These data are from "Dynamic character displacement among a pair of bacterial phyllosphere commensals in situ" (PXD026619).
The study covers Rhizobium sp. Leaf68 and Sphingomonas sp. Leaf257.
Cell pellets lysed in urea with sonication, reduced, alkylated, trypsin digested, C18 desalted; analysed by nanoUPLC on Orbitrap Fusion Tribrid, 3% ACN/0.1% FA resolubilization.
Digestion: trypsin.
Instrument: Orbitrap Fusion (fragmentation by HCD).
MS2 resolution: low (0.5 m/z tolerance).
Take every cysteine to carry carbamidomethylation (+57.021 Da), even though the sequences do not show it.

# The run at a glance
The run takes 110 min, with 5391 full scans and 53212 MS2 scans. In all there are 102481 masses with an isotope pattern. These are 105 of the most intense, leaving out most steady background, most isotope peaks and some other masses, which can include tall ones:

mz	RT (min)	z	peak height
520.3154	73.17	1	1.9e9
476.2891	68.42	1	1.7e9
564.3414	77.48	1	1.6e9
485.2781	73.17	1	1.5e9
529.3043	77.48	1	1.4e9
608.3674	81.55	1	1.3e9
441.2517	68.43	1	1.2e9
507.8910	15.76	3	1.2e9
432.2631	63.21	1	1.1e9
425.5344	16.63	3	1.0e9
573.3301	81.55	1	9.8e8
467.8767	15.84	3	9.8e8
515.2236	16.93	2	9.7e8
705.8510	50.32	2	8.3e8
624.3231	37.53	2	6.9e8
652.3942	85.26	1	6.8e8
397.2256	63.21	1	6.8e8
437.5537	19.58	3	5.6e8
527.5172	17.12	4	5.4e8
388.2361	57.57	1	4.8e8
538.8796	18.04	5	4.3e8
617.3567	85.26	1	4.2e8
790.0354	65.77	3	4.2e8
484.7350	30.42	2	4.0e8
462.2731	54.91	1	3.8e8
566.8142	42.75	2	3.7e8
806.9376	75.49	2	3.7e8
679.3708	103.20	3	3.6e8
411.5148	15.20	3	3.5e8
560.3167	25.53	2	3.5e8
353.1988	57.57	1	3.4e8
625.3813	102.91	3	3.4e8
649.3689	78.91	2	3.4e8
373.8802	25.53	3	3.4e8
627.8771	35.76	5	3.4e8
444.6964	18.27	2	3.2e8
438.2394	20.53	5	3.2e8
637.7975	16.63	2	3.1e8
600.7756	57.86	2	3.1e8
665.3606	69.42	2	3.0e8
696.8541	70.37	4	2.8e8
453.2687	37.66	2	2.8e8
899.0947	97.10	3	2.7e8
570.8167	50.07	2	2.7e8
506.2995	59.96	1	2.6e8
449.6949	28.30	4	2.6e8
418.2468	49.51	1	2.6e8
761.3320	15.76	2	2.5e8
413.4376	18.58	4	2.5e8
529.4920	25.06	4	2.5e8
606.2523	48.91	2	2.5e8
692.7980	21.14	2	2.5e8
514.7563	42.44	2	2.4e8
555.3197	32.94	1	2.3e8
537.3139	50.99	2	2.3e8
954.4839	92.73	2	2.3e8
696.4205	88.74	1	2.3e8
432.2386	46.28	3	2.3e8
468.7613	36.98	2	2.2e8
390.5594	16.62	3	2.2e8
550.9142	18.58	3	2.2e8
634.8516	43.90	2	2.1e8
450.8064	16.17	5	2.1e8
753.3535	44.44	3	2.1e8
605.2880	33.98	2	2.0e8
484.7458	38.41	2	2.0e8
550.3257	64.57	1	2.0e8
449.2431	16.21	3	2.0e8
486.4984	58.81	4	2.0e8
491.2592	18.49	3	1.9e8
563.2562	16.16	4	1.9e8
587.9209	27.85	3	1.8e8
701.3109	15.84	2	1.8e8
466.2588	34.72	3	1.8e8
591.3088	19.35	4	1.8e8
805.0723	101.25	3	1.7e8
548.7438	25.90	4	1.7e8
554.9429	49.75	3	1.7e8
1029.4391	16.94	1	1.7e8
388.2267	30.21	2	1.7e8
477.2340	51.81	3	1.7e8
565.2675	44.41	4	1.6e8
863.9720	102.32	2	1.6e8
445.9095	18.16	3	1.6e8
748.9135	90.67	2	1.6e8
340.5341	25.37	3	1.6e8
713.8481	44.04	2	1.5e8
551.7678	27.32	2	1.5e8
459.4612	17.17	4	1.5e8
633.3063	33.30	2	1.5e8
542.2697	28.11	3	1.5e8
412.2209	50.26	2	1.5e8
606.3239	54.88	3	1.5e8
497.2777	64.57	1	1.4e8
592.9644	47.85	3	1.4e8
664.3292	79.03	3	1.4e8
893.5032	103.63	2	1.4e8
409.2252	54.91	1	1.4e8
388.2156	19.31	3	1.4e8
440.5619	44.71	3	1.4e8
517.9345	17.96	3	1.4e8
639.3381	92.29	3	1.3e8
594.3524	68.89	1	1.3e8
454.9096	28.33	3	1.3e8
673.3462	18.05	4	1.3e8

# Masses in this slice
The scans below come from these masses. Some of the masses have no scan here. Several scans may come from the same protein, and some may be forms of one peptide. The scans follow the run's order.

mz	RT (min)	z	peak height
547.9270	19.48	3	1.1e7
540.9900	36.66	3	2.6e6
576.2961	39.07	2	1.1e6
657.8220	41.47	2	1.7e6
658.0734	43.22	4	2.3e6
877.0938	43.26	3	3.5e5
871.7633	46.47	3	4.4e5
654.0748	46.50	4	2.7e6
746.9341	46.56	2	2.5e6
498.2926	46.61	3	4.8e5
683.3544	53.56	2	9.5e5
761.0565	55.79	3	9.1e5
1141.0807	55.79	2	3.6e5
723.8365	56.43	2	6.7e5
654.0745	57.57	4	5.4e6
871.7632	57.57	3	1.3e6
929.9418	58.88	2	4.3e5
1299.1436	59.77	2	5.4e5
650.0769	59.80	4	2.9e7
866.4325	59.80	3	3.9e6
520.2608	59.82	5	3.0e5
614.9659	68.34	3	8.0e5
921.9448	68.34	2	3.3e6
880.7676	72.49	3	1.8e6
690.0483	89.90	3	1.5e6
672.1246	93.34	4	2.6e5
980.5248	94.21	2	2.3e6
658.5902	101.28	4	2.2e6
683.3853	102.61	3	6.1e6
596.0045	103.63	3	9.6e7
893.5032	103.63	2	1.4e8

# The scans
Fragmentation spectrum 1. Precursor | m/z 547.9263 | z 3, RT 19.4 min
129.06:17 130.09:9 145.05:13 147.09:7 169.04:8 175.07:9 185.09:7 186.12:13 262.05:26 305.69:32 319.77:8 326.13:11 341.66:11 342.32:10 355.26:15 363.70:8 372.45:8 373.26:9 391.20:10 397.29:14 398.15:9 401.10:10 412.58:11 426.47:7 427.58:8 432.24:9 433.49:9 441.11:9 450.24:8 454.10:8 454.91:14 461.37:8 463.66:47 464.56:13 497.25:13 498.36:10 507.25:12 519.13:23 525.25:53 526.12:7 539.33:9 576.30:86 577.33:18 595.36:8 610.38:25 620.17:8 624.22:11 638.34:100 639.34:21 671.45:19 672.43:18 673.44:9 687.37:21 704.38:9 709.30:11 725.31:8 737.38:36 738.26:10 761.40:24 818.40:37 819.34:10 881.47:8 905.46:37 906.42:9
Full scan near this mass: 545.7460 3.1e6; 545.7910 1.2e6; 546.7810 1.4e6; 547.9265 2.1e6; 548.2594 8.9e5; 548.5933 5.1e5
Peak labels: y_1 = 147.09 | y_2 = 262.05 | y_3 = 391.20 | y_5 = 519.13 | y_6 = 576.30 | y_7 = 704.38 | y_8 = 761.40 | y_9 = 818.40 | y_10 = 905.46 | b_3 = 326.13 | b_4 = 397.29 | b_6 = 525.25 | b_7 = 638.34 | b_7^2 = 319.77 | b_8 = 737.38 | b_10 = 881.47 | y_7-NH3 = 687.37 | b_6-H2O = 507.25 | b_10-H2O^2 = 432.24 | a_6 = 497.25 | a_7 = 610.38 | b_6 iso1 = 526.12 | y_6 iso1 = 577.33 | b_7 iso1 = 639.34 | b_8 iso1 = 738.26 | y_9 iso1 = 819.34 | y_10 iso1 = 906.42
Interpretation: MGHAGAIVSGGQGGAEDK
Chance of being right: 99%
Source protein: Succinate--CoA ligase subunit alpha (sucD, A0ABU5LLZ6, Sphingomonas sanguinis)

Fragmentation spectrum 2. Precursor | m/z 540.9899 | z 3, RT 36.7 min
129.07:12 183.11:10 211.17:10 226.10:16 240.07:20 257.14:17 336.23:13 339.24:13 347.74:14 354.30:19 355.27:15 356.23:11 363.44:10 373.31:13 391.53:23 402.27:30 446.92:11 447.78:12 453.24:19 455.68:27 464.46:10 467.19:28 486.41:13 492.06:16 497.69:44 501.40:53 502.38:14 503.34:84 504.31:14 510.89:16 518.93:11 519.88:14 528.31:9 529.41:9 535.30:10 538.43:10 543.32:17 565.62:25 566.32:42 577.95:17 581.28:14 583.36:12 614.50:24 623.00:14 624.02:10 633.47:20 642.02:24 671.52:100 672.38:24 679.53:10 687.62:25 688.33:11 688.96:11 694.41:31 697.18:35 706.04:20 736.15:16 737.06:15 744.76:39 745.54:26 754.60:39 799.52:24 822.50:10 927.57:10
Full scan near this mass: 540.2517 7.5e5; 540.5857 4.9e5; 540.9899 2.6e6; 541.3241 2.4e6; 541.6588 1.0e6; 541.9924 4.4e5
Peak labels: y_3 = 402.27 | y_4 = 501.40 | y_5 = 614.50 | y_6 = 671.52 | y_6^2 = 336.23 | y_7 = 799.52 | y_8 = 927.57 | y_8^2 = 464.46 | y_9^2 = 528.31 | y_10^2 = 577.95 | y_11^2 = 642.02 | y_12^2 = 706.04 | y_13^2 = 754.60 | y_13^3 = 503.34 | b_2 = 211.17 | b_3 = 339.24 | b_4 = 467.19 | b_5 = 566.32 | b_6 = 694.41 | b_7 = 822.50 | y_1-H2O = 129.07 | prec-H2O^3 = 535.30 | y_4 iso1 = 502.38 | y_6 iso1 = 672.38
Interpretation: LPQQVQQQGLVVRK
Chance of being right: 99%
Source protein: Efflux pump membrane transporter (HKX05_08060, A0A7Y7UQU6, Sphingomonas sanguinis)

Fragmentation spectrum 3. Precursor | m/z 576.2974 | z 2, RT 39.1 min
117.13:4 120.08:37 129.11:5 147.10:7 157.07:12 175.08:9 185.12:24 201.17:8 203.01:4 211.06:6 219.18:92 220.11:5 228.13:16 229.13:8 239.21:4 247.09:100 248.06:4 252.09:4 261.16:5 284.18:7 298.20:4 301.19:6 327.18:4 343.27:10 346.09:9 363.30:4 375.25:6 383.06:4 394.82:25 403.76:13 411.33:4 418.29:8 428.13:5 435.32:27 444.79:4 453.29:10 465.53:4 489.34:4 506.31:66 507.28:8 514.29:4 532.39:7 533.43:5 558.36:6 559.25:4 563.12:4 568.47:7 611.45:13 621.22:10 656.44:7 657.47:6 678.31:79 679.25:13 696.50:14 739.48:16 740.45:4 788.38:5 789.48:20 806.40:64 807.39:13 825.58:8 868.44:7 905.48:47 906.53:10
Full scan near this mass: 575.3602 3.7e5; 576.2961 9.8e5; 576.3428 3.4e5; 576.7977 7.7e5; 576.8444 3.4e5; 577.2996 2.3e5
Peak labels: y_1 = 175.08 | y_3 = 435.32 | y_4 = 506.31 | y_5 = 621.22 | y_6 = 678.31 | y_7 = 806.40 | y_7^2 = 403.76 | y_8 = 905.48 | y_8^2 = 453.29 | b_2 = 247.09 | b_3 = 346.09 | y_1-H2O = 157.07 | y_3-NH3 = 418.29 | y_7-H2O = 788.38 | y_7-H2O^2 = 394.82 | b_5-NH3 = 514.29 | a_2 = 219.18 | imm(F) = 120.08 | y_4 iso1 = 507.28 | y_6 iso1 = 679.25 | y_7 iso1 = 807.39 | y_8 iso1 = 906.53
Interpretation: VFVQGDAPYR
Chance of being right: 99%
Source protein: Efflux pump membrane transporter (HKX05_08060, A0A7Y7UQU6, Sphingomonas sanguinis)

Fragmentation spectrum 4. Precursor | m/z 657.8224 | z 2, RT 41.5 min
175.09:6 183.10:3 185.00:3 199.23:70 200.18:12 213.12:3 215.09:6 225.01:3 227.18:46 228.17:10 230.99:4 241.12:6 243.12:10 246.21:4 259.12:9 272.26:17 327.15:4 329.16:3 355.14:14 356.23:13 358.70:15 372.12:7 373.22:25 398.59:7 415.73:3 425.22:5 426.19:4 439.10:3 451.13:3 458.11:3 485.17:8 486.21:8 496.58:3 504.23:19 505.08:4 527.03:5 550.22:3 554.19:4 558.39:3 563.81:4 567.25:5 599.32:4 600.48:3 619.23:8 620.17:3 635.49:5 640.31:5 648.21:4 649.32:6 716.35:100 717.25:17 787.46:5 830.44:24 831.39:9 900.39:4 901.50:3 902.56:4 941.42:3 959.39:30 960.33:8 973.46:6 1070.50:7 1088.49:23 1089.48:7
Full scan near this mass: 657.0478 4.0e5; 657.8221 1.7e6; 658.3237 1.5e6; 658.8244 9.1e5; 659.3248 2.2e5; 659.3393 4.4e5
Peak labels: y_1 = 175.09 | y_2 = 272.26 | y_3 = 373.22 | y_4 = 504.23 | y_5 = 619.23 | y_6 = 716.35 | y_6^2 = 358.70 | y_7 = 830.44 | y_7^2 = 415.73 | y_8 = 959.39 | y_9 = 1088.49 | b_2 = 227.18 | b_4 = 485.17 | b_5 = 599.32 | y_3-H2O = 355.14 | y_4-H2O = 486.21 | y_8-H2O = 941.42 | y_9-H2O = 1070.50 | a_2 = 199.23 | y_4 iso1 = 505.08 | y_5 iso1 = 620.17 | y_6 iso1 = 717.25 | y_7 iso1 = 831.39 | y_8 iso1 = 960.33 | y_9 iso1 = 1089.48
Interpretation: LLEENPDMTPR
Chance of being right: 99%
Source protein: Efflux pump membrane transporter (HKX05_08060, A0A7Y7UQU6, Sphingomonas sanguinis)

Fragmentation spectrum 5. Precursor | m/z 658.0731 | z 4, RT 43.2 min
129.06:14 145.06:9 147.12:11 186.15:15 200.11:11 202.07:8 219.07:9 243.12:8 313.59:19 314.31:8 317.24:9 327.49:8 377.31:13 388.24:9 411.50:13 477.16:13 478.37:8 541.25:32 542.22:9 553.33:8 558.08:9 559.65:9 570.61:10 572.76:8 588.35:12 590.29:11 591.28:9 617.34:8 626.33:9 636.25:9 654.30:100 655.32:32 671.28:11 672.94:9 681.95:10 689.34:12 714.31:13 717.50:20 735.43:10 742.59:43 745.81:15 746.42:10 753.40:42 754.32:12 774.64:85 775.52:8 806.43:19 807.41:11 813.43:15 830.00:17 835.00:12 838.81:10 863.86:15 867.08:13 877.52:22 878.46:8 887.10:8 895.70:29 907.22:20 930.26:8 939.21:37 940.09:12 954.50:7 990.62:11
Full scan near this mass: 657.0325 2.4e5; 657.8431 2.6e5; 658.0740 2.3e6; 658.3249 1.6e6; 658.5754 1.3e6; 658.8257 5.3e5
Peak labels: y_1 = 147.12 | y_3 = 317.24 | y_4 = 388.24 | y_6 = 588.35 | y_7 = 735.43 | y_8 = 806.43 | y_9 = 877.52 | y_10 = 990.62 | y_12^2 = 617.34 | y_14^2 = 717.50 | y_15^2 = 745.81 | y_16^2 = 774.64 | y_18^2 = 867.08 | y_19^2 = 895.70 | y_20^2 = 939.21 | b_6 = 541.25 | b_7 = 654.30 | b_8 = 753.40 | b_8^2 = 377.31 | b_11 = 954.50 | y_2-NH3 = 243.12 | b_6 iso1 = 542.22 | b_7 iso1 = 655.32 | b_8 iso1 = 754.32 | y_8 iso1 = 807.41 | y_9 iso1 = 878.46
Interpretation: M[Oxidation]GHAGAIVSGGQGGAEDKIAAM[Oxidation]EAAGIK
Chance of being right: 99%
Source protein: Succinate--CoA ligase subunit alpha (sucD, A0ABU5LLZ6, Sphingomonas sanguinis)

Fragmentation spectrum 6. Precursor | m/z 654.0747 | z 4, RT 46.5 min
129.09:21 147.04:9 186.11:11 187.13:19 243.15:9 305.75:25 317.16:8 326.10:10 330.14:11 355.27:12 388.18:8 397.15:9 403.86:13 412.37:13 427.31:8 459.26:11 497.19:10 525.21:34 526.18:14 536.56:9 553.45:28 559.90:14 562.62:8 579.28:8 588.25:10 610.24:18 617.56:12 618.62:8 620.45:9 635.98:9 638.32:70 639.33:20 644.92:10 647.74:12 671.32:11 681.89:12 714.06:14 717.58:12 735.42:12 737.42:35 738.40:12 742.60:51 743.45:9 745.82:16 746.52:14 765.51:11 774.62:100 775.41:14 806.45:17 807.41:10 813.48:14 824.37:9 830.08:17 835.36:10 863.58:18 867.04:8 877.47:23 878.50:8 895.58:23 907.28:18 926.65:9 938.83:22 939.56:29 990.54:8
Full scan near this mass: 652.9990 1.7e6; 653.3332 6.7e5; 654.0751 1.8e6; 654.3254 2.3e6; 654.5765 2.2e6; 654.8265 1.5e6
Against scan 5, this peptide measures about 15.99 Da lighter. The peaks in common include scan 5's y_7, y_8, y_9, y_10, y_14^2, y_15^2, y_16^2 and y_18^2. Shifted by that mass: scan 5's b_6 to 525.21, b_7 to 638.32, b_8 to 737.42.
Peak labels: y_1 = 147.04 | y_3 = 317.16 | y_4 = 388.18 | y_5 = 459.26 | y_6 = 588.25 | y_7 = 735.42 | y_8 = 806.45 | y_9 = 877.47 | y_10 = 990.54 | y_14^2 = 717.58 | y_15^2 = 745.82 | y_16^2 = 774.62 | y_18^2 = 867.04 | b_3 = 326.10 | b_4 = 397.15 | b_6 = 525.21 | b_7 = 638.32 | b_8 = 737.42 | b_9 = 824.37 | y_1-H2O = 129.09 | y_8^2 or b_9-H2O^2 = 403.86 | y_12^2 or b_15-H2O^2 = 617.56 | y_13^2 or b_16-H2O^2 = 681.89 | y_19^2 or b_20-H2O^2 = 895.58 | b_6 iso1 = 526.18 | b_7 iso1 = 639.33 | b_8 iso1 = 738.40 | y_8 iso1 = 807.41 | y_9 iso1 = 878.50
Interpretation: MGHAGAIVSGGQGGAEDKIAAM[Oxidation]EAAGIK
Chance of being right: 99%
Source protein: Succinate--CoA ligase subunit alpha (sucD, A0ABU5LLZ6, Sphingomonas sanguinis)

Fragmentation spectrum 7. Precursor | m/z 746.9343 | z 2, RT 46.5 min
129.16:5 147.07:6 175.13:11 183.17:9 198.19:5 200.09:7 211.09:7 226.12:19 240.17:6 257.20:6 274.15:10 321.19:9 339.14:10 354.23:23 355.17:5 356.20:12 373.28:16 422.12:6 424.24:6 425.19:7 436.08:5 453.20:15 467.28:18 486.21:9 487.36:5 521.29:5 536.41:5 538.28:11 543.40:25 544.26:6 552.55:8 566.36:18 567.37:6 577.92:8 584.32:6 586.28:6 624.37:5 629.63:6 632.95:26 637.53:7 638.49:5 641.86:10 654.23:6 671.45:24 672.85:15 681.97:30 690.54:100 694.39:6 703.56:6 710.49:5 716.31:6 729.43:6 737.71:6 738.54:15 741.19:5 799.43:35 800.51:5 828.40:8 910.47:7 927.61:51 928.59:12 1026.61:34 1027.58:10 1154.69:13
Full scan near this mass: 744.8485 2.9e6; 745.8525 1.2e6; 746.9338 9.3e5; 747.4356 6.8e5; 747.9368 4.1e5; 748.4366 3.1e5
Against scan 2, the neutral mass is about 128.09 Da lighter. Shared peaks include that scan's b_2, b_3, b_4, b_5 and b_6. Shifted by that mass: that scan's y_3 to 274.15 (y_2 here), y_4 to 373.28 (y_3 here), y_5 to 486.21 (y_4 here), y_6 to 543.40 (y_5 here), y_7 to 671.45 (y_6 here).
Peak labels: y_1 = 175.13 | y_2 = 274.15 | y_3 = 373.28 | y_4 = 486.21 | y_5 = 543.40 | y_6 = 671.45 | y_7 = 799.43 | y_8 = 927.61 | y_9 = 1026.61 | y_10 = 1154.69 | y_10^2 = 577.92 | y_11^2 = 641.86 | y_12^2 = 690.54 | b_2 = 211.09 | b_3 = 339.14 | b_4 = 467.28 | b_5 = 566.36 | b_6 = 694.39 | y_2-NH3 = 257.20 | y_3-NH3 = 356.20 | y_8-NH3 = 910.47 | b_3-H2O = 321.19 | a_2 = 183.17 | a_5 = 538.28 | y_5 iso1 = 544.26 | b_5 iso1 = 567.37 | y_7 iso1 = 800.51 | y_8 iso1 = 928.59 | y_9 iso1 = 1027.58
Interpretation: LPQQVQQQGLVVR
Chance of being right: 99%
Source protein: Efflux pump membrane transporter (HKX05_08060, A0A7Y7UQU6, Sphingomonas sanguinis)

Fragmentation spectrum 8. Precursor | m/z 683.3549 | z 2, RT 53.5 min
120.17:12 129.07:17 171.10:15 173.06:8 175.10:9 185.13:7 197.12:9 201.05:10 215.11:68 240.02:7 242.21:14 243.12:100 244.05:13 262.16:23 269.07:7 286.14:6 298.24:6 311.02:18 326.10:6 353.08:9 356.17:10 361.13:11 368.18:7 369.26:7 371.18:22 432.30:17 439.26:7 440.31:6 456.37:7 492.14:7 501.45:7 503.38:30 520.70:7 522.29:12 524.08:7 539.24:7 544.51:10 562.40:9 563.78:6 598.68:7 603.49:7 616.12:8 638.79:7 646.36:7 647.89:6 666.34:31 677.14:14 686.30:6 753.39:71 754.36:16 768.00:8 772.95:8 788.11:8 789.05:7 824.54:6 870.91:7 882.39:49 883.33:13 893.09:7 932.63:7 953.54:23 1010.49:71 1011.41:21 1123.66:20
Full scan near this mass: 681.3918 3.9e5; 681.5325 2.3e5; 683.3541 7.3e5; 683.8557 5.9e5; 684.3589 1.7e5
Peak labels: y_1 = 175.10 | y_2 = 262.16 | y_3 = 361.13 | y_4 = 432.30 | y_5 = 503.38 | y_6 = 666.34 | y_7 = 753.39 | y_8 = 882.39 | y_9 = 953.54 | y_10 = 1010.49 | y_11 = 1123.66 | y_11^2 = 562.40 | b_2 = 243.12 | b_3 = 356.17 | a_2 = 215.11 | a_5 = 456.37 | y_7 iso1 = 754.36 | y_8 iso1 = 883.33 | y_10 iso1 = 1011.41
Interpretation: IELGAESYAAVSR
Chance of being right: 99%
Source protein: Efflux pump membrane transporter (HKX05_08060, A0A7Y7UQU6, Sphingomonas sanguinis)

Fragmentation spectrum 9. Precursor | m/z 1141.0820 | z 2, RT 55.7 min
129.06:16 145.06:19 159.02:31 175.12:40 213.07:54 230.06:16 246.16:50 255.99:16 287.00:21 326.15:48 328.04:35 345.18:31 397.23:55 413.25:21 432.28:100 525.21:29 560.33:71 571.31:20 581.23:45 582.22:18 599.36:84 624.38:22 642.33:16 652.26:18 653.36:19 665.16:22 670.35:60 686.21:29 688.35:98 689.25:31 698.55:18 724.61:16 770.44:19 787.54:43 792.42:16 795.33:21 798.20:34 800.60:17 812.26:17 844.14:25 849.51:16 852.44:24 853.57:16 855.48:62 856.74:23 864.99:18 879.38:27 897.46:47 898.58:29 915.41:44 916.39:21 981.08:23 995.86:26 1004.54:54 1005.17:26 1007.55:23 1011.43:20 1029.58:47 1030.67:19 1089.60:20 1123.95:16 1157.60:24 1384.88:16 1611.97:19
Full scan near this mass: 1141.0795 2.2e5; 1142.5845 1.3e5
Peak labels: y_1 = 175.12 | y_3 = 345.18 | y_4 = 432.28 | y_5 = 560.33 | y_6 = 688.35 | y_7 = 787.54 | y_8 = 915.41 | y_9 = 1029.58 | y_10 = 1157.60 | y_12 = 1384.88 | y_14 = 1611.97 | y_18^2 = 1004.54 | b_2 = 159.02 | b_6 = 599.36 | b_7 = 670.35 | b_9 = 897.46 | b_3-H2O = 255.99 | b_6-H2O = 581.23 | b_7-H2O = 652.26 | b_9-H2O = 879.38 | b_10-H2O = 1007.55 | a_6 = 571.31 | a_7 = 642.33 | y_2 or a_3 = 246.16 | y_7-NH3 or a_8 = 770.44 | b_6-H2O iso1 = 582.22 | y_6 iso1 = 689.25 | b_9 iso1 = 898.58 | y_8 iso1 = 916.39 | y_9 iso1 = 1030.67
Interpretation: GTDPDIAQVQVQNQVQQSVAR
Chance of being right: 99%
Source protein: Efflux pump membrane transporter (HKX05_08060, A0A7Y7UQU6, Sphingomonas sanguinis)

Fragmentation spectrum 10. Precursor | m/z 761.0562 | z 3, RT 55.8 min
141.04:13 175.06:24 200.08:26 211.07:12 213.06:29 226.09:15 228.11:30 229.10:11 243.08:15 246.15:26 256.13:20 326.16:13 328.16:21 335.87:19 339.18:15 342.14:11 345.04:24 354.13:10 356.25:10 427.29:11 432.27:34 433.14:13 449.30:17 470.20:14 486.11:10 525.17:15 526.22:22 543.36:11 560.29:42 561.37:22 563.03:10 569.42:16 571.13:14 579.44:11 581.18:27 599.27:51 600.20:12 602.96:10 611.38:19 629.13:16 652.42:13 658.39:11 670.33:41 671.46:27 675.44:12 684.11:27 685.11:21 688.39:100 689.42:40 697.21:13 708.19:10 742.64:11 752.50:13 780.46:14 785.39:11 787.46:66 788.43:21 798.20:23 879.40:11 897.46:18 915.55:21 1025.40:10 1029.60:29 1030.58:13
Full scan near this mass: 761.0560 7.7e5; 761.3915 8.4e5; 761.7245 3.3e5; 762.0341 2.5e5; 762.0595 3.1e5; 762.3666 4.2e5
The same neutral mass as scan 9, in a different charge state and at about the same time. The peaks in common include that scan's b_9, y_1, y_4, y_5, y_6, y_7, y_8 and y_9.
Peak labels: y_1 = 175.06 | y_2 = 246.15 | y_4 = 432.27 | y_5 = 560.29 | y_6 = 688.39 | y_7 = 787.46 | y_8 = 915.55 | y_9 = 1029.60 | y_10^2 = 579.44 | y_11^2 = 629.13 | y_13^2 = 742.64 | b_5 = 486.11 | b_6 = 599.27 | b_7 = 670.33 | b_9 = 897.46 | b_11^2 = 563.03 | y_2-H2O = 228.11 | y_3-NH3 = 328.16 | b_2-H2O = 141.04 | b_3-H2O = 256.13 | b_9-H2O = 879.40 | b_13^2 or y_12-H2O^2 = 684.11 | y_4 iso1 = 433.14 | b_6 iso1 = 600.20 | y_6 iso1 = 689.42 | y_7 iso1 = 788.43 | y_9 iso1 = 1030.58
Interpretation: GTDPDIAQVQVQNQVQQSVAR
Chance of being right: 99%
Source protein: Efflux pump membrane transporter (HKX05_08060, A0A7Y7UQU6, Sphingomonas sanguinis)

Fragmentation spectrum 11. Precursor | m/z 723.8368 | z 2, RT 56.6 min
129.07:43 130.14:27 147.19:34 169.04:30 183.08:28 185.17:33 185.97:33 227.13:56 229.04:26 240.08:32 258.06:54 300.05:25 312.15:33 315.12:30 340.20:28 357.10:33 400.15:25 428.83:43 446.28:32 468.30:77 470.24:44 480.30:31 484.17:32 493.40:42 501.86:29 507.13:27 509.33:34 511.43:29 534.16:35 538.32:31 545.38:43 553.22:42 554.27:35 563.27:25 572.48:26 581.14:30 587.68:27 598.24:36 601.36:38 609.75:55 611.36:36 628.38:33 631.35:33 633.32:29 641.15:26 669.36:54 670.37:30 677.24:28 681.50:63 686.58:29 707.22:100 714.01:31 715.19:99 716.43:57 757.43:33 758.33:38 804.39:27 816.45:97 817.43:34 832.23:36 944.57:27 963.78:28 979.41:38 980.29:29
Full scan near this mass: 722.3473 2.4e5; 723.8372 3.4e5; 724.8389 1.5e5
Peak labels: y_1 = 147.19 | y_4 = 470.24 | y_5 = 598.24 | y_6 = 669.36 | y_7 = 816.45 | y_8 = 979.41 | b_3 = 340.20 | b_4 = 468.30 | b_5 = 631.35 | y_1-H2O = 129.07 | y_3-H2O = 315.12 | a_2 = 183.08 | a_3 = 312.15 | prec-H2O^2 = 715.19 | y_6 iso1 = 670.37 | y_7 iso1 = 817.43 | y_8 iso1 = 980.29
Interpretation: [Gln->pyro-Glu]-QVEQYFAQHEGK
Chance of being right: 99%
Source protein: Efflux pump membrane transporter (HKX05_08060, A0A7Y7UQU6, Sphingomonas sanguinis)

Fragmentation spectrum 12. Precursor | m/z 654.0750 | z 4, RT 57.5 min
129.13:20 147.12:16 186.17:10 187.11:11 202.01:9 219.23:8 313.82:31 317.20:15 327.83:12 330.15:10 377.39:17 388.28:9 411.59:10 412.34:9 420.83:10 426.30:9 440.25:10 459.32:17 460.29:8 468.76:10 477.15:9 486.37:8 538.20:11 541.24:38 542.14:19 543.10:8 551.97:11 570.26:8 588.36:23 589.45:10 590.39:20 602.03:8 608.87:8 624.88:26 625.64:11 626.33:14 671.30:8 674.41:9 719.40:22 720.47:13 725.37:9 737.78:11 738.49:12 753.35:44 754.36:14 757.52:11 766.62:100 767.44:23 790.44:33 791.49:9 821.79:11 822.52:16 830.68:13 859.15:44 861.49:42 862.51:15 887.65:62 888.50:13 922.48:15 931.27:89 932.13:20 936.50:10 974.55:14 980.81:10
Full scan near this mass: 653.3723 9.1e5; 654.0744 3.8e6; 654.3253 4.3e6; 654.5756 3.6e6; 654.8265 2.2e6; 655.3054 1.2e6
The same precursor as scan 6, but 11 min later. A modification may sit on another residue here, which would move the fragments between the two sites. The peaks in common include scan 6's y_1, y_3, y_4, y_5 and y_6.
Peak labels: y_1 = 147.12 | y_3 = 317.20 | y_4 = 388.28 | y_5 = 459.32 | y_6 = 588.36 | y_7 = 719.40 | y_8 = 790.44 | y_9 = 861.49 | y_10 = 974.55 | y_11^2 = 551.97 | y_16^2 = 766.62 | y_17^2 = 830.68 | y_18^2 = 859.15 | y_19^2 = 887.65 | y_20^2 = 931.27 | y_21^2 = 980.81 | b_6 = 541.24 | b_7^2 = 327.83 | b_8 = 753.35 | b_8^2 = 377.39 | b_9^2 = 420.83 | y_1-H2O = 129.13 | b_2-H2O = 187.11 | b_11-H2O = 936.50 | a_8 = 725.37 | b_13^2 or y_6-H2O = 570.26 | y_6 iso1 = 589.45 | y_7 iso1 = 720.47 | b_8 iso1 = 754.36 | y_8 iso1 = 791.49 | y_9 iso1 = 862.51
Interpretation: M[Oxidation]GHAGAIVSGGQGGAEDKIAAMEAAGIK
Chance of being right: 99%
Source protein: Succinate--CoA ligase subunit alpha (sucD, A0ABU5LLZ6, Sphingomonas sanguinis)

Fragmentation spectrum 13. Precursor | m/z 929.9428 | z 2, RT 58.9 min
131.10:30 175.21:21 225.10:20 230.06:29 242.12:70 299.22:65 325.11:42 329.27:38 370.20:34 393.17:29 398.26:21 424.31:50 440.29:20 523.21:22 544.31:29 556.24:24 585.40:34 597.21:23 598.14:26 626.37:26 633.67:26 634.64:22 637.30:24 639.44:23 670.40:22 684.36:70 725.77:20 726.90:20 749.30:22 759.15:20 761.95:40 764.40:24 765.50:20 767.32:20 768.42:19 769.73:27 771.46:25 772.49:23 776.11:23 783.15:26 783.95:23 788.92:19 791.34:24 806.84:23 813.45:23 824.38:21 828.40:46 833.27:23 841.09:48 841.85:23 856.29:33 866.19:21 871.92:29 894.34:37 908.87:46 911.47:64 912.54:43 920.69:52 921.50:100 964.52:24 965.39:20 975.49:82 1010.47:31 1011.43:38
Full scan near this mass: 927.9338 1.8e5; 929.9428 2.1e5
Peak labels: y_1 = 175.21 | y_3 = 393.17 | y_4 = 556.24 | y_5 = 684.36 | y_6 = 771.46 | y_7 = 828.40 | y_8 = 975.49 | b_2 = 242.12 | b_3 = 299.22 | b_4 = 398.26 | b_2-NH3 = 225.10 | b_8-H2O = 767.32 | prec-H2O^2 = 920.69
Interpretation: IQGVGDTNVFGSQYAM[Oxidation]R
Chance of being right: 99%
Source protein: Efflux pump membrane transporter (HKX05_08060, A0A7Y7UQU6, Sphingomonas sanguinis)

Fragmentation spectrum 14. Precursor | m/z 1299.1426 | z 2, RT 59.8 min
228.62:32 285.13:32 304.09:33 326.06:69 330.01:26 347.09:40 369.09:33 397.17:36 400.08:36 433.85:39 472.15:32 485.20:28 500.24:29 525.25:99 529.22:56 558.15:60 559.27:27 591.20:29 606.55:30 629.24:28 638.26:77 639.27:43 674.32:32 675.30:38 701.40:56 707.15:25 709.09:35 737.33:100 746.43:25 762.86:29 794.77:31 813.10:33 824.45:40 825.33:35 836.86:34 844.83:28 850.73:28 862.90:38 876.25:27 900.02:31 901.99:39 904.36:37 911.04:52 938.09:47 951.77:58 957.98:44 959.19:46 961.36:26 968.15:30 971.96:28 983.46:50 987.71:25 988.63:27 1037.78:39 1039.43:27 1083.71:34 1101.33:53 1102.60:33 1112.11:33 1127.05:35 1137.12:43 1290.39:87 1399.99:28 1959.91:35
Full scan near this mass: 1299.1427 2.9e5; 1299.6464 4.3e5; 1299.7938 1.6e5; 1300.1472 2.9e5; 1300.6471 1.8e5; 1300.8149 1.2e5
Compared with scan 6, this peptide measures about 16.00 Da lighter. Recurring here: that scan's b_3, b_4, b_6, b_7, b_8 and b_9.
Peak labels: y_11 = 1102.60 | y_21 = 1959.91 | y_24^2 = 1101.33 | b_3 = 326.06 | b_4 = 397.17 | b_6 = 525.25 | b_7 = 638.26 | b_8 = 737.33 | b_9 = 824.45 | b_14^2 = 591.20 | b_20^2 = 904.36 | a_4 = 369.09 | y_21-H2O^2 or y_21-NH3^2 = 971.96 | prec-H2O^2 = 1290.39
Interpretation: MGHAGAIVSGGQGGAEDKIAAMEAAGIK
Chance of being right: 90%
Source protein: Succinate--CoA ligase subunit alpha (sucD, A0ABU5LLZ6, Sphingomonas sanguinis)

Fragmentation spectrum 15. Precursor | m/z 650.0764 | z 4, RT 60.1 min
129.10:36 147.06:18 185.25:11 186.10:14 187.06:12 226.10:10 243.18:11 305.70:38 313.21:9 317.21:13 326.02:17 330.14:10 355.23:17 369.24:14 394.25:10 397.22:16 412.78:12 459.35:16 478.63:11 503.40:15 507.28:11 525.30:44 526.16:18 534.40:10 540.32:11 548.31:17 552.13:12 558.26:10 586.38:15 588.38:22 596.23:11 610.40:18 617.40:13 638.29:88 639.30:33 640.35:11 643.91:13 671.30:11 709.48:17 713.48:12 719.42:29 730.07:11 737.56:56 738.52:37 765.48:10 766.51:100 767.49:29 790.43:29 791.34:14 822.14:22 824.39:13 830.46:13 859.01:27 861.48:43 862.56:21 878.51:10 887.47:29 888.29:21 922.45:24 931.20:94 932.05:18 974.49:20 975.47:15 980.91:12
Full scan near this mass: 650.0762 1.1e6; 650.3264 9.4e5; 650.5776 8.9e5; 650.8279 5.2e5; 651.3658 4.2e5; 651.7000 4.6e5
The same neutral mass as scan 14, in a different charge state and at about the same time. Shared peaks include that scan's b_4, b_6, b_7 and b_9.
Peak labels: y_1 = 147.06 | y_3 = 317.21 | y_5 = 459.35 | y_6 = 588.38 | y_7 = 719.42 | y_8 = 790.43 | y_9 = 861.48 | y_10 = 974.49 | y_16^2 = 766.51 | y_17^2 = 830.46 | y_18^2 = 859.01 | y_19^2 = 887.47 | y_20^2 = 931.20 | b_4 = 397.22 | b_6 = 525.30 | b_7 = 638.29 | b_9 = 824.39 | b_9^2 = 412.78 | y_1-H2O = 129.10 | y_2-NH3 = 243.18 | b_6-H2O = 507.28 | b_8^2 or a_4 = 369.24 | b_6 iso1 = 526.16 | b_7 iso1 = 639.30 | y_8 iso1 = 791.34 | y_9 iso1 = 862.56 | y_10 iso1 = 975.47
Interpretation: MGHAGAIVSGGQGGAEDKIAAMEAAGIK
Chance of being right: 99%
Source protein: Succinate--CoA ligase subunit alpha (sucD, A0ABU5LLZ6, Sphingomonas sanguinis)

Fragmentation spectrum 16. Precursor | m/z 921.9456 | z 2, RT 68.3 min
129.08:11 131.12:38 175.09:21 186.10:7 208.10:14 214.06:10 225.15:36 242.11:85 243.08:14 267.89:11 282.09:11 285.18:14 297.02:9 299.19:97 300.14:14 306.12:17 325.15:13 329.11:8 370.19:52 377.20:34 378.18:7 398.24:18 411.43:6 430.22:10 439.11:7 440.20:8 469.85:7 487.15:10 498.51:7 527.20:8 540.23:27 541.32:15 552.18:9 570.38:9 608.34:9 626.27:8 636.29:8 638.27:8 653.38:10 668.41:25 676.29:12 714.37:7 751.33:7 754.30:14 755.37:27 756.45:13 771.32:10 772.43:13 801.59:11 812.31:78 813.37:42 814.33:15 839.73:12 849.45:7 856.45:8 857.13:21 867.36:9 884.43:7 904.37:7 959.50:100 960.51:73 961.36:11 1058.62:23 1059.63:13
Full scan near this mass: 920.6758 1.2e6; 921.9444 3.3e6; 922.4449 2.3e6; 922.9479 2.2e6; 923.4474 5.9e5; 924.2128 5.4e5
Compared with scan 13, this peptide measures about 15.99 Da lighter. Recurring here: that scan's b_2, b_3, b_4 and y_1. Shifted by that mass: scan 13's y_3 to 377.20, y_4 to 540.23, y_5 to 668.41, y_6 to 755.37, y_7 to 812.31.
Peak labels: y_1 = 175.09 | y_2 = 306.12 | y_3 = 377.20 | y_4 = 540.23 | y_5 = 668.41 | y_6 = 755.37 | y_7 = 812.31 | y_8 = 959.50 | y_9 = 1058.62 | y_15^2 = 801.59 | b_2 = 242.11 | b_3 = 299.19 | b_4 = 398.24 | b_6 = 570.38 | b_9 = 884.43 | y_13-H2O^2 = 714.37 | b_2-NH3 = 225.15 | b_3-NH3 = 282.09 | b_6-H2O = 552.18 | b_7-H2O = 653.38 | b_9-NH3 = 867.36 | a_2 = 214.06 | y_3 iso1 = 378.18 | y_6 iso1 = 756.45 | y_7 iso1 = 813.37 | y_8 iso1 = 960.51 | y_9 iso1 = 1059.63
Interpretation: IQGVGDTNVFGSQYAMR
Chance of being right: 99%
Source protein: Efflux pump membrane transporter (HKX05_08060, A0A7Y7UQU6, Sphingomonas sanguinis)

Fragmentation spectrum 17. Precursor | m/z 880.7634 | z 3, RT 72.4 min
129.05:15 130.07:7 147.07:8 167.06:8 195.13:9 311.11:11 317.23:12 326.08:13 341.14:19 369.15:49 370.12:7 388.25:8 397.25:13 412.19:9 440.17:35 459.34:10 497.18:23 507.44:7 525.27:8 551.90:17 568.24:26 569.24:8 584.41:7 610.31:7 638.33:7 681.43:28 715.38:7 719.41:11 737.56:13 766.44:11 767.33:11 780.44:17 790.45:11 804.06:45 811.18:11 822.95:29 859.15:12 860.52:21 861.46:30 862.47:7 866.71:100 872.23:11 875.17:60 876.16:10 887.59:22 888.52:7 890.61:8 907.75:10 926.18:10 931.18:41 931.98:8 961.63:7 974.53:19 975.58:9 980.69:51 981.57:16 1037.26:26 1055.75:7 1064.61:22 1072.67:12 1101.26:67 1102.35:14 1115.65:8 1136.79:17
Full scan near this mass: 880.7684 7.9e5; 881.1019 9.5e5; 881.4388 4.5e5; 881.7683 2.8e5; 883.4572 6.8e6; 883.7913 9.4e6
Against scan 15, the neutral mass is about 42.99 Da heavier. Recurring here: scan 15's y_7, y_8, y_9, y_10, y_16^2, y_18^2, y_19^2 and y_20^2. Shifted by that mass: scan 15's b_4 to 440.17, b_6 to 568.24, b_7 to 681.43.
Peak labels: y_3 = 317.23 | y_4 = 388.25 | y_5 = 459.34 | y_7 = 719.41 | y_8 = 790.45 | y_9 = 861.46 | y_10 = 974.53 | y_11^2 = 551.90 | y_16^2 = 766.44 | y_18^2 = 859.15 | y_19^2 = 887.59 | y_20^2 = 931.18 | y_21^2 = 980.69 | y_22^2 = 1037.26 | y_23^2 = 1072.67 | y_23^3 = 715.38 | y_24^2 = 1101.26 | y_25^2 = 1136.79 | y_26^3 = 804.06 | y_27^3 = 822.95 | b_3 = 369.15 | b_4 = 440.17 | b_5 = 497.18 | b_6 = 568.24 | b_7 = 681.43 | b_8 = 780.44 | b_19^2 = 890.61 | b_20^2 = 926.18 | b_21^2 = 961.63 | y_1-H2O = 129.05 | a_4 = 412.19 | y_1 or a_1 = 147.07 | a_3 or b_7^2 = 341.14 | prec-H2O^3 = 875.17 | b_3 iso1 = 370.12 | b_6 iso1 = 569.24 | y_9 iso1 = 862.47 | y_10 iso1 = 975.58
Interpretation: [Carbamyl]-MGHAGAIVSGGQGGAEDKIAAMEAAGIK
Chance of being right: 80%
Source protein: Succinate--CoA ligase subunit alpha (sucD, A0ABU5LLZ6, Sphingomonas sanguinis), if the peptide is right

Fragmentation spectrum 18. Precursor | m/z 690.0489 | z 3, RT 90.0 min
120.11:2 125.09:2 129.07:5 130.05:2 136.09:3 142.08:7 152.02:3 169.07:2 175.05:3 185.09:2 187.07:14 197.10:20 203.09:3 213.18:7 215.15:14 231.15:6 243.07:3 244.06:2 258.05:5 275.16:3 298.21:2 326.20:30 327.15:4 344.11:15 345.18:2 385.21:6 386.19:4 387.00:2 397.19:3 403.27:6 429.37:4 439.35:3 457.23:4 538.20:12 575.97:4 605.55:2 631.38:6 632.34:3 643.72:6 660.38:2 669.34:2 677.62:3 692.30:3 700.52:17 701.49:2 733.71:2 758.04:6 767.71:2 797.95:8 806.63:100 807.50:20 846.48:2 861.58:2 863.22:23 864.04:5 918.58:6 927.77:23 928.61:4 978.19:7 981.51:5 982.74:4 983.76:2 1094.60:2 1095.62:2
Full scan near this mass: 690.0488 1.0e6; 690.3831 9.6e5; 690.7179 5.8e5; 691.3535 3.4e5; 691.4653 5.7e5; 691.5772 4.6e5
Peak labels: y_2 = 275.16 | y_3 = 403.27 | y_5 = 631.38 | y_12^2 = 700.52 | y_13^2 = 758.04 | y_14^2 = 806.63 | y_14^3 = 538.20 | y_15^2 = 863.22 | y_16^2 = 927.77 | y_17^2 = 978.19 | b_2 = 215.15 | b_3 = 344.11 | b_4 = 457.23 | b_6 = 669.34 | y_3-H2O = 385.21 | b_2-H2O = 197.10 | b_3-H2O = 326.20 | b_4-H2O = 439.35 | a_2 = 187.07 | y_5 iso1 = 632.34
Interpretation: LTELPDIATLRVDLDQQK
Chance of being right: 99%
Source protein: Efflux pump membrane transporter (HKX05_08060, A0A7Y7UQU6, Sphingomonas sanguinis)

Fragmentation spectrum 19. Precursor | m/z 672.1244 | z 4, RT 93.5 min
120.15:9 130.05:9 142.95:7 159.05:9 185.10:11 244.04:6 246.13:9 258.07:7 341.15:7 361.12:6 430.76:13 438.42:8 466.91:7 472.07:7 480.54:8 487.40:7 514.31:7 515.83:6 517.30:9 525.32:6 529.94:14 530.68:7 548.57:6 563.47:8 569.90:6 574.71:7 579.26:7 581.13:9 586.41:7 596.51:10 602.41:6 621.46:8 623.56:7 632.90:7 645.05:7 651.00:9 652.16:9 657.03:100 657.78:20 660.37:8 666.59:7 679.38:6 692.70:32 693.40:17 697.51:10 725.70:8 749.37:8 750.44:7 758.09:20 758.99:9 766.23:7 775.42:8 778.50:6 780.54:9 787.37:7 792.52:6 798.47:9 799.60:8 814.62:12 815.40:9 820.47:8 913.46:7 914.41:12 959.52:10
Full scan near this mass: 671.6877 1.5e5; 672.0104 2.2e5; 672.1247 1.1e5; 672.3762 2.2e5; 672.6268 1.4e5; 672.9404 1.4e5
Peak labels: y_2 = 246.13 | y_6 = 660.37 | y_13^2 = 657.03 | y_14^2 = 692.70 | y_15^2 = 758.09 | y_16^2 = 814.62 | y_25^3 = 820.47 | b_8 = 775.42 | b_10 = 959.52 | b_10^2 = 480.54 | b_11^2 = 529.94 | b_12^2 = 586.41 | b_13^2 = 652.16 | y_1-NH3 = 130.05
Interpretation: INQHPGAGIAVLMAPGADALKTAELVK
Chance of being right: 90%
Source protein: Efflux pump membrane transporter (HKX05_08060, A0A7Y7UQU6, Sphingomonas sanguinis)

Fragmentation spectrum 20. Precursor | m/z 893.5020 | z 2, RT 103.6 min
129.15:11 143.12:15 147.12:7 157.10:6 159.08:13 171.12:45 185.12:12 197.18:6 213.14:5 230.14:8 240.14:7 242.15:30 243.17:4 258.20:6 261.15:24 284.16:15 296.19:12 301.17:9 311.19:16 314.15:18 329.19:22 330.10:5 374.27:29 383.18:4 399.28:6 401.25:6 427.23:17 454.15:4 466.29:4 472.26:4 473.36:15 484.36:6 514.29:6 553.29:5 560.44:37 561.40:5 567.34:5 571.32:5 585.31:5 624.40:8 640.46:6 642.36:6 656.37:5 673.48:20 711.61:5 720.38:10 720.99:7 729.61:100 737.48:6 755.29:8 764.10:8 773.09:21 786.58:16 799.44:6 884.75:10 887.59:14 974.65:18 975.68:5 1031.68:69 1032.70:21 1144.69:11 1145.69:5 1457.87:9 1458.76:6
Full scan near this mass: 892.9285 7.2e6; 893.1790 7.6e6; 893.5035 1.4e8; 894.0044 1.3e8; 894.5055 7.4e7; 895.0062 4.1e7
Peak labels: y_1 = 147.12 | y_2 = 261.15 | y_3 = 374.27 | y_4 = 473.36 | y_5 = 560.44 | y_6 = 673.48 | y_7 = 786.58 | y_8 = 887.59 | y_9 = 974.65 | y_10 = 1031.68 | y_11 = 1144.69 | y_14 = 1457.87 | y_14^2 = 729.61 | y_15^2 = 773.09 | b_2 = 171.12 | b_3 = 242.15 | b_4 = 329.19 | b_7 = 642.36 | b_8 = 755.29 | y_1-H2O = 129.15 | y_6-NH3 = 656.37 | y_15-H2O^2 = 764.10 | y_16-H2O^2 = 799.44 | b_4-H2O = 311.19 | b_7-H2O = 624.40 | b_8-H2O = 737.48 | a_2 = 143.12 | a_4 = 301.17 | prec-H2O^2 = 884.75 | y_5 iso1 = 561.40 | y_9 iso1 = 975.68 | y_10 iso1 = 1032.70 | y_11 iso1 = 1145.69 | y_14 iso1 = 1458.76
Interpretation: VAASPSELGSTLLSVLNK
Chance of being right: 99%
Source protein: Succinate--CoA ligase subunit alpha (sucD, A0ABU5LLZ6, Sphingomonas sanguinis)

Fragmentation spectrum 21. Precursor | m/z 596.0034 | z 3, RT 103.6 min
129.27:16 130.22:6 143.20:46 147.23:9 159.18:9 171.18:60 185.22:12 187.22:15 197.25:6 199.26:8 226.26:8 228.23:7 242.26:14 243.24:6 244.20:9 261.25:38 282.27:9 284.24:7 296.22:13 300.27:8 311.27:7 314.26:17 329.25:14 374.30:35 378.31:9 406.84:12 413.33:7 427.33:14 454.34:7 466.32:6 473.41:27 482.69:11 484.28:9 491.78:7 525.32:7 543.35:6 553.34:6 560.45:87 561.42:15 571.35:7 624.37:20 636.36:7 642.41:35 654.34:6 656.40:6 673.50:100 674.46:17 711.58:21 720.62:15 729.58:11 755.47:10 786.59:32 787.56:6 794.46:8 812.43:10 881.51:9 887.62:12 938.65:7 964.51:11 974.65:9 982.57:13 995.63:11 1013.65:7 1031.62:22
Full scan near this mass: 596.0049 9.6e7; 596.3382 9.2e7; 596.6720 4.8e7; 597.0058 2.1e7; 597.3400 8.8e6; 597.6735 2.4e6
The same neutral mass as scan 20, at another charge and at about the same time. Shared peaks include that scan's y_4, y_5, y_6, y_7, y_8, y_9, y_10 and y_14^2.
Peak labels: y_1 = 147.23 | y_2 = 261.25 | y_3 = 374.30 | y_4 = 473.41 | y_5 = 560.45 | y_6 = 673.50 | y_7 = 786.59 | y_8 = 887.62 | y_9 = 974.65 | y_10 = 1031.62 | y_14^2 = 729.58 | b_2 = 171.18 | b_3 = 242.26 | b_4 = 329.25 | b_7 = 642.41 | b_8 = 755.47 | b_8^2 = 378.31 | b_9 = 812.43 | b_9^2 = 406.84 | y_2-NH3 = 244.20 | y_5-NH3 = 543.35 | y_6-NH3 = 656.40 | y_10-H2O = 1013.65 | y_14-H2O^2 = 720.62 | b_4-H2O = 311.27 | b_7-H2O = 624.37 | b_9-H2O = 794.46 | b_10-H2O = 881.51 | b_11-H2O = 982.57 | b_11-H2O^2 = 491.78 | a_2 = 143.20 | y_5 iso1 = 561.42 | y_6 iso1 = 674.46 | y_7 iso1 = 787.56
Interpretation: VAASPSELGSTLLSVLNK
Chance of being right: 99%
Source protein: Succinate--CoA ligase subunit alpha (sucD, A0ABU5LLZ6, Sphingomonas sanguinis)

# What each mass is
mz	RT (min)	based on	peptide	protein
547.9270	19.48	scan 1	MGHAGAIVSGGQGGAEDK	sucD
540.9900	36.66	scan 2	LPQQVQQQGLVVRK	Efflux pump membrane transporter (A0A7Y7UQU6)
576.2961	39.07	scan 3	VFVQGDAPYR	Efflux pump membrane transporter (A0A7Y7UQU6)
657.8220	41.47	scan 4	LLEENPDMTPR	Efflux pump membrane transporter (A0A7Y7UQU6)
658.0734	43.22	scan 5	M[Oxidation]GHAGAIVSGGQGGAEDKIAAM[Oxidation]EAAGIK	sucD
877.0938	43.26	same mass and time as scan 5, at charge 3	M[Oxidation]GHAGAIVSGGQGGAEDKIAAM[Oxidation]EAAGIK	sucD
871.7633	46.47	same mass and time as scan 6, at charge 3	MGHAGAIVSGGQGGAEDKIAAM[Oxidation]EAAGIK	sucD
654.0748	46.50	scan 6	MGHAGAIVSGGQGGAEDKIAAM[Oxidation]EAAGIK	sucD
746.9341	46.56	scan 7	LPQQVQQQGLVVR	Efflux pump membrane transporter (A0A7Y7UQU6)
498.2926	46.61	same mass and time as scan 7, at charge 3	LPQQVQQQGLVVR	Efflux pump membrane transporter (A0A7Y7UQU6)
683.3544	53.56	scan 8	IELGAESYAAVSR	Efflux pump membrane transporter (A0A7Y7UQU6)
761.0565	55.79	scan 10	GTDPDIAQVQVQNQVQQSVAR	Efflux pump membrane transporter (A0A7Y7UQU6)
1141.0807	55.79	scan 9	GTDPDIAQVQVQNQVQQSVAR	Efflux pump membrane transporter (A0A7Y7UQU6)
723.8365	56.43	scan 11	[Gln->pyro-Glu]-QVEQYFAQHEGK	Efflux pump membrane transporter (A0A7Y7UQU6)
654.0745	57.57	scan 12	M[Oxidation]GHAGAIVSGGQGGAEDKIAAMEAAGIK	sucD
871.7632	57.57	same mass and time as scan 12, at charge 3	M[Oxidation]GHAGAIVSGGQGGAEDKIAAMEAAGIK	sucD
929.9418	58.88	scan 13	IQGVGDTNVFGSQYAM[Oxidation]R	Efflux pump membrane transporter (A0A7Y7UQU6)
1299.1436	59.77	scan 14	MGHAGAIVSGGQGGAEDKIAAMEAAGIK	sucD
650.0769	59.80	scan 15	MGHAGAIVSGGQGGAEDKIAAMEAAGIK	sucD
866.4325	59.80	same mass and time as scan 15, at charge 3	MGHAGAIVSGGQGGAEDKIAAMEAAGIK	sucD
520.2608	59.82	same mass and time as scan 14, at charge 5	MGHAGAIVSGGQGGAEDKIAAMEAAGIK	sucD
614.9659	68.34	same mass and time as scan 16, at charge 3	IQGVGDTNVFGSQYAMR	Efflux pump membrane transporter (A0A7Y7UQU6)
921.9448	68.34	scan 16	IQGVGDTNVFGSQYAMR	Efflux pump membrane transporter (A0A7Y7UQU6)
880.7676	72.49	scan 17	[Carbamyl]-MGHAGAIVSGGQGGAEDKIAAMEAAGIK (uncertain)	sucD, if the peptide is right
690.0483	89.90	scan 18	LTELPDIATLRVDLDQQK	Efflux pump membrane transporter (A0A7Y7UQU6)
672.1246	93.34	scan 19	INQHPGAGIAVLMAPGADALKTAELVK	Efflux pump membrane transporter (A0A7Y7UQU6)
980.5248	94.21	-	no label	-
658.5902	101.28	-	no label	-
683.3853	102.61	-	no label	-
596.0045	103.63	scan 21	VAASPSELGSTLLSVLNK	sucD
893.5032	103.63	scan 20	VAASPSELGSTLLSVLNK	sucD

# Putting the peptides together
- Scans 1, 5, 6, 12, 14, 15, 20 and 21: 3 peptides of Succinate--CoA ligase subunit alpha (sucD, A0ABU5LLZ6, Sphingomonas sanguinis). These scans cover residues 249-294 of its 294 residues. Scan 17 may belong here too.
- Scans 2, 3, 4, 7, 8, 9, 10, 11, 13, 16, 18 and 19: 10 peptides of Efflux pump membrane transporter (HKX05_08060, A0A7Y7UQU6, Sphingomonas sanguinis). These scans cover residues 98-132, 170-186, 269-308, 420-430, 607-618, 732-749 and 785-794 of its 1075 residues.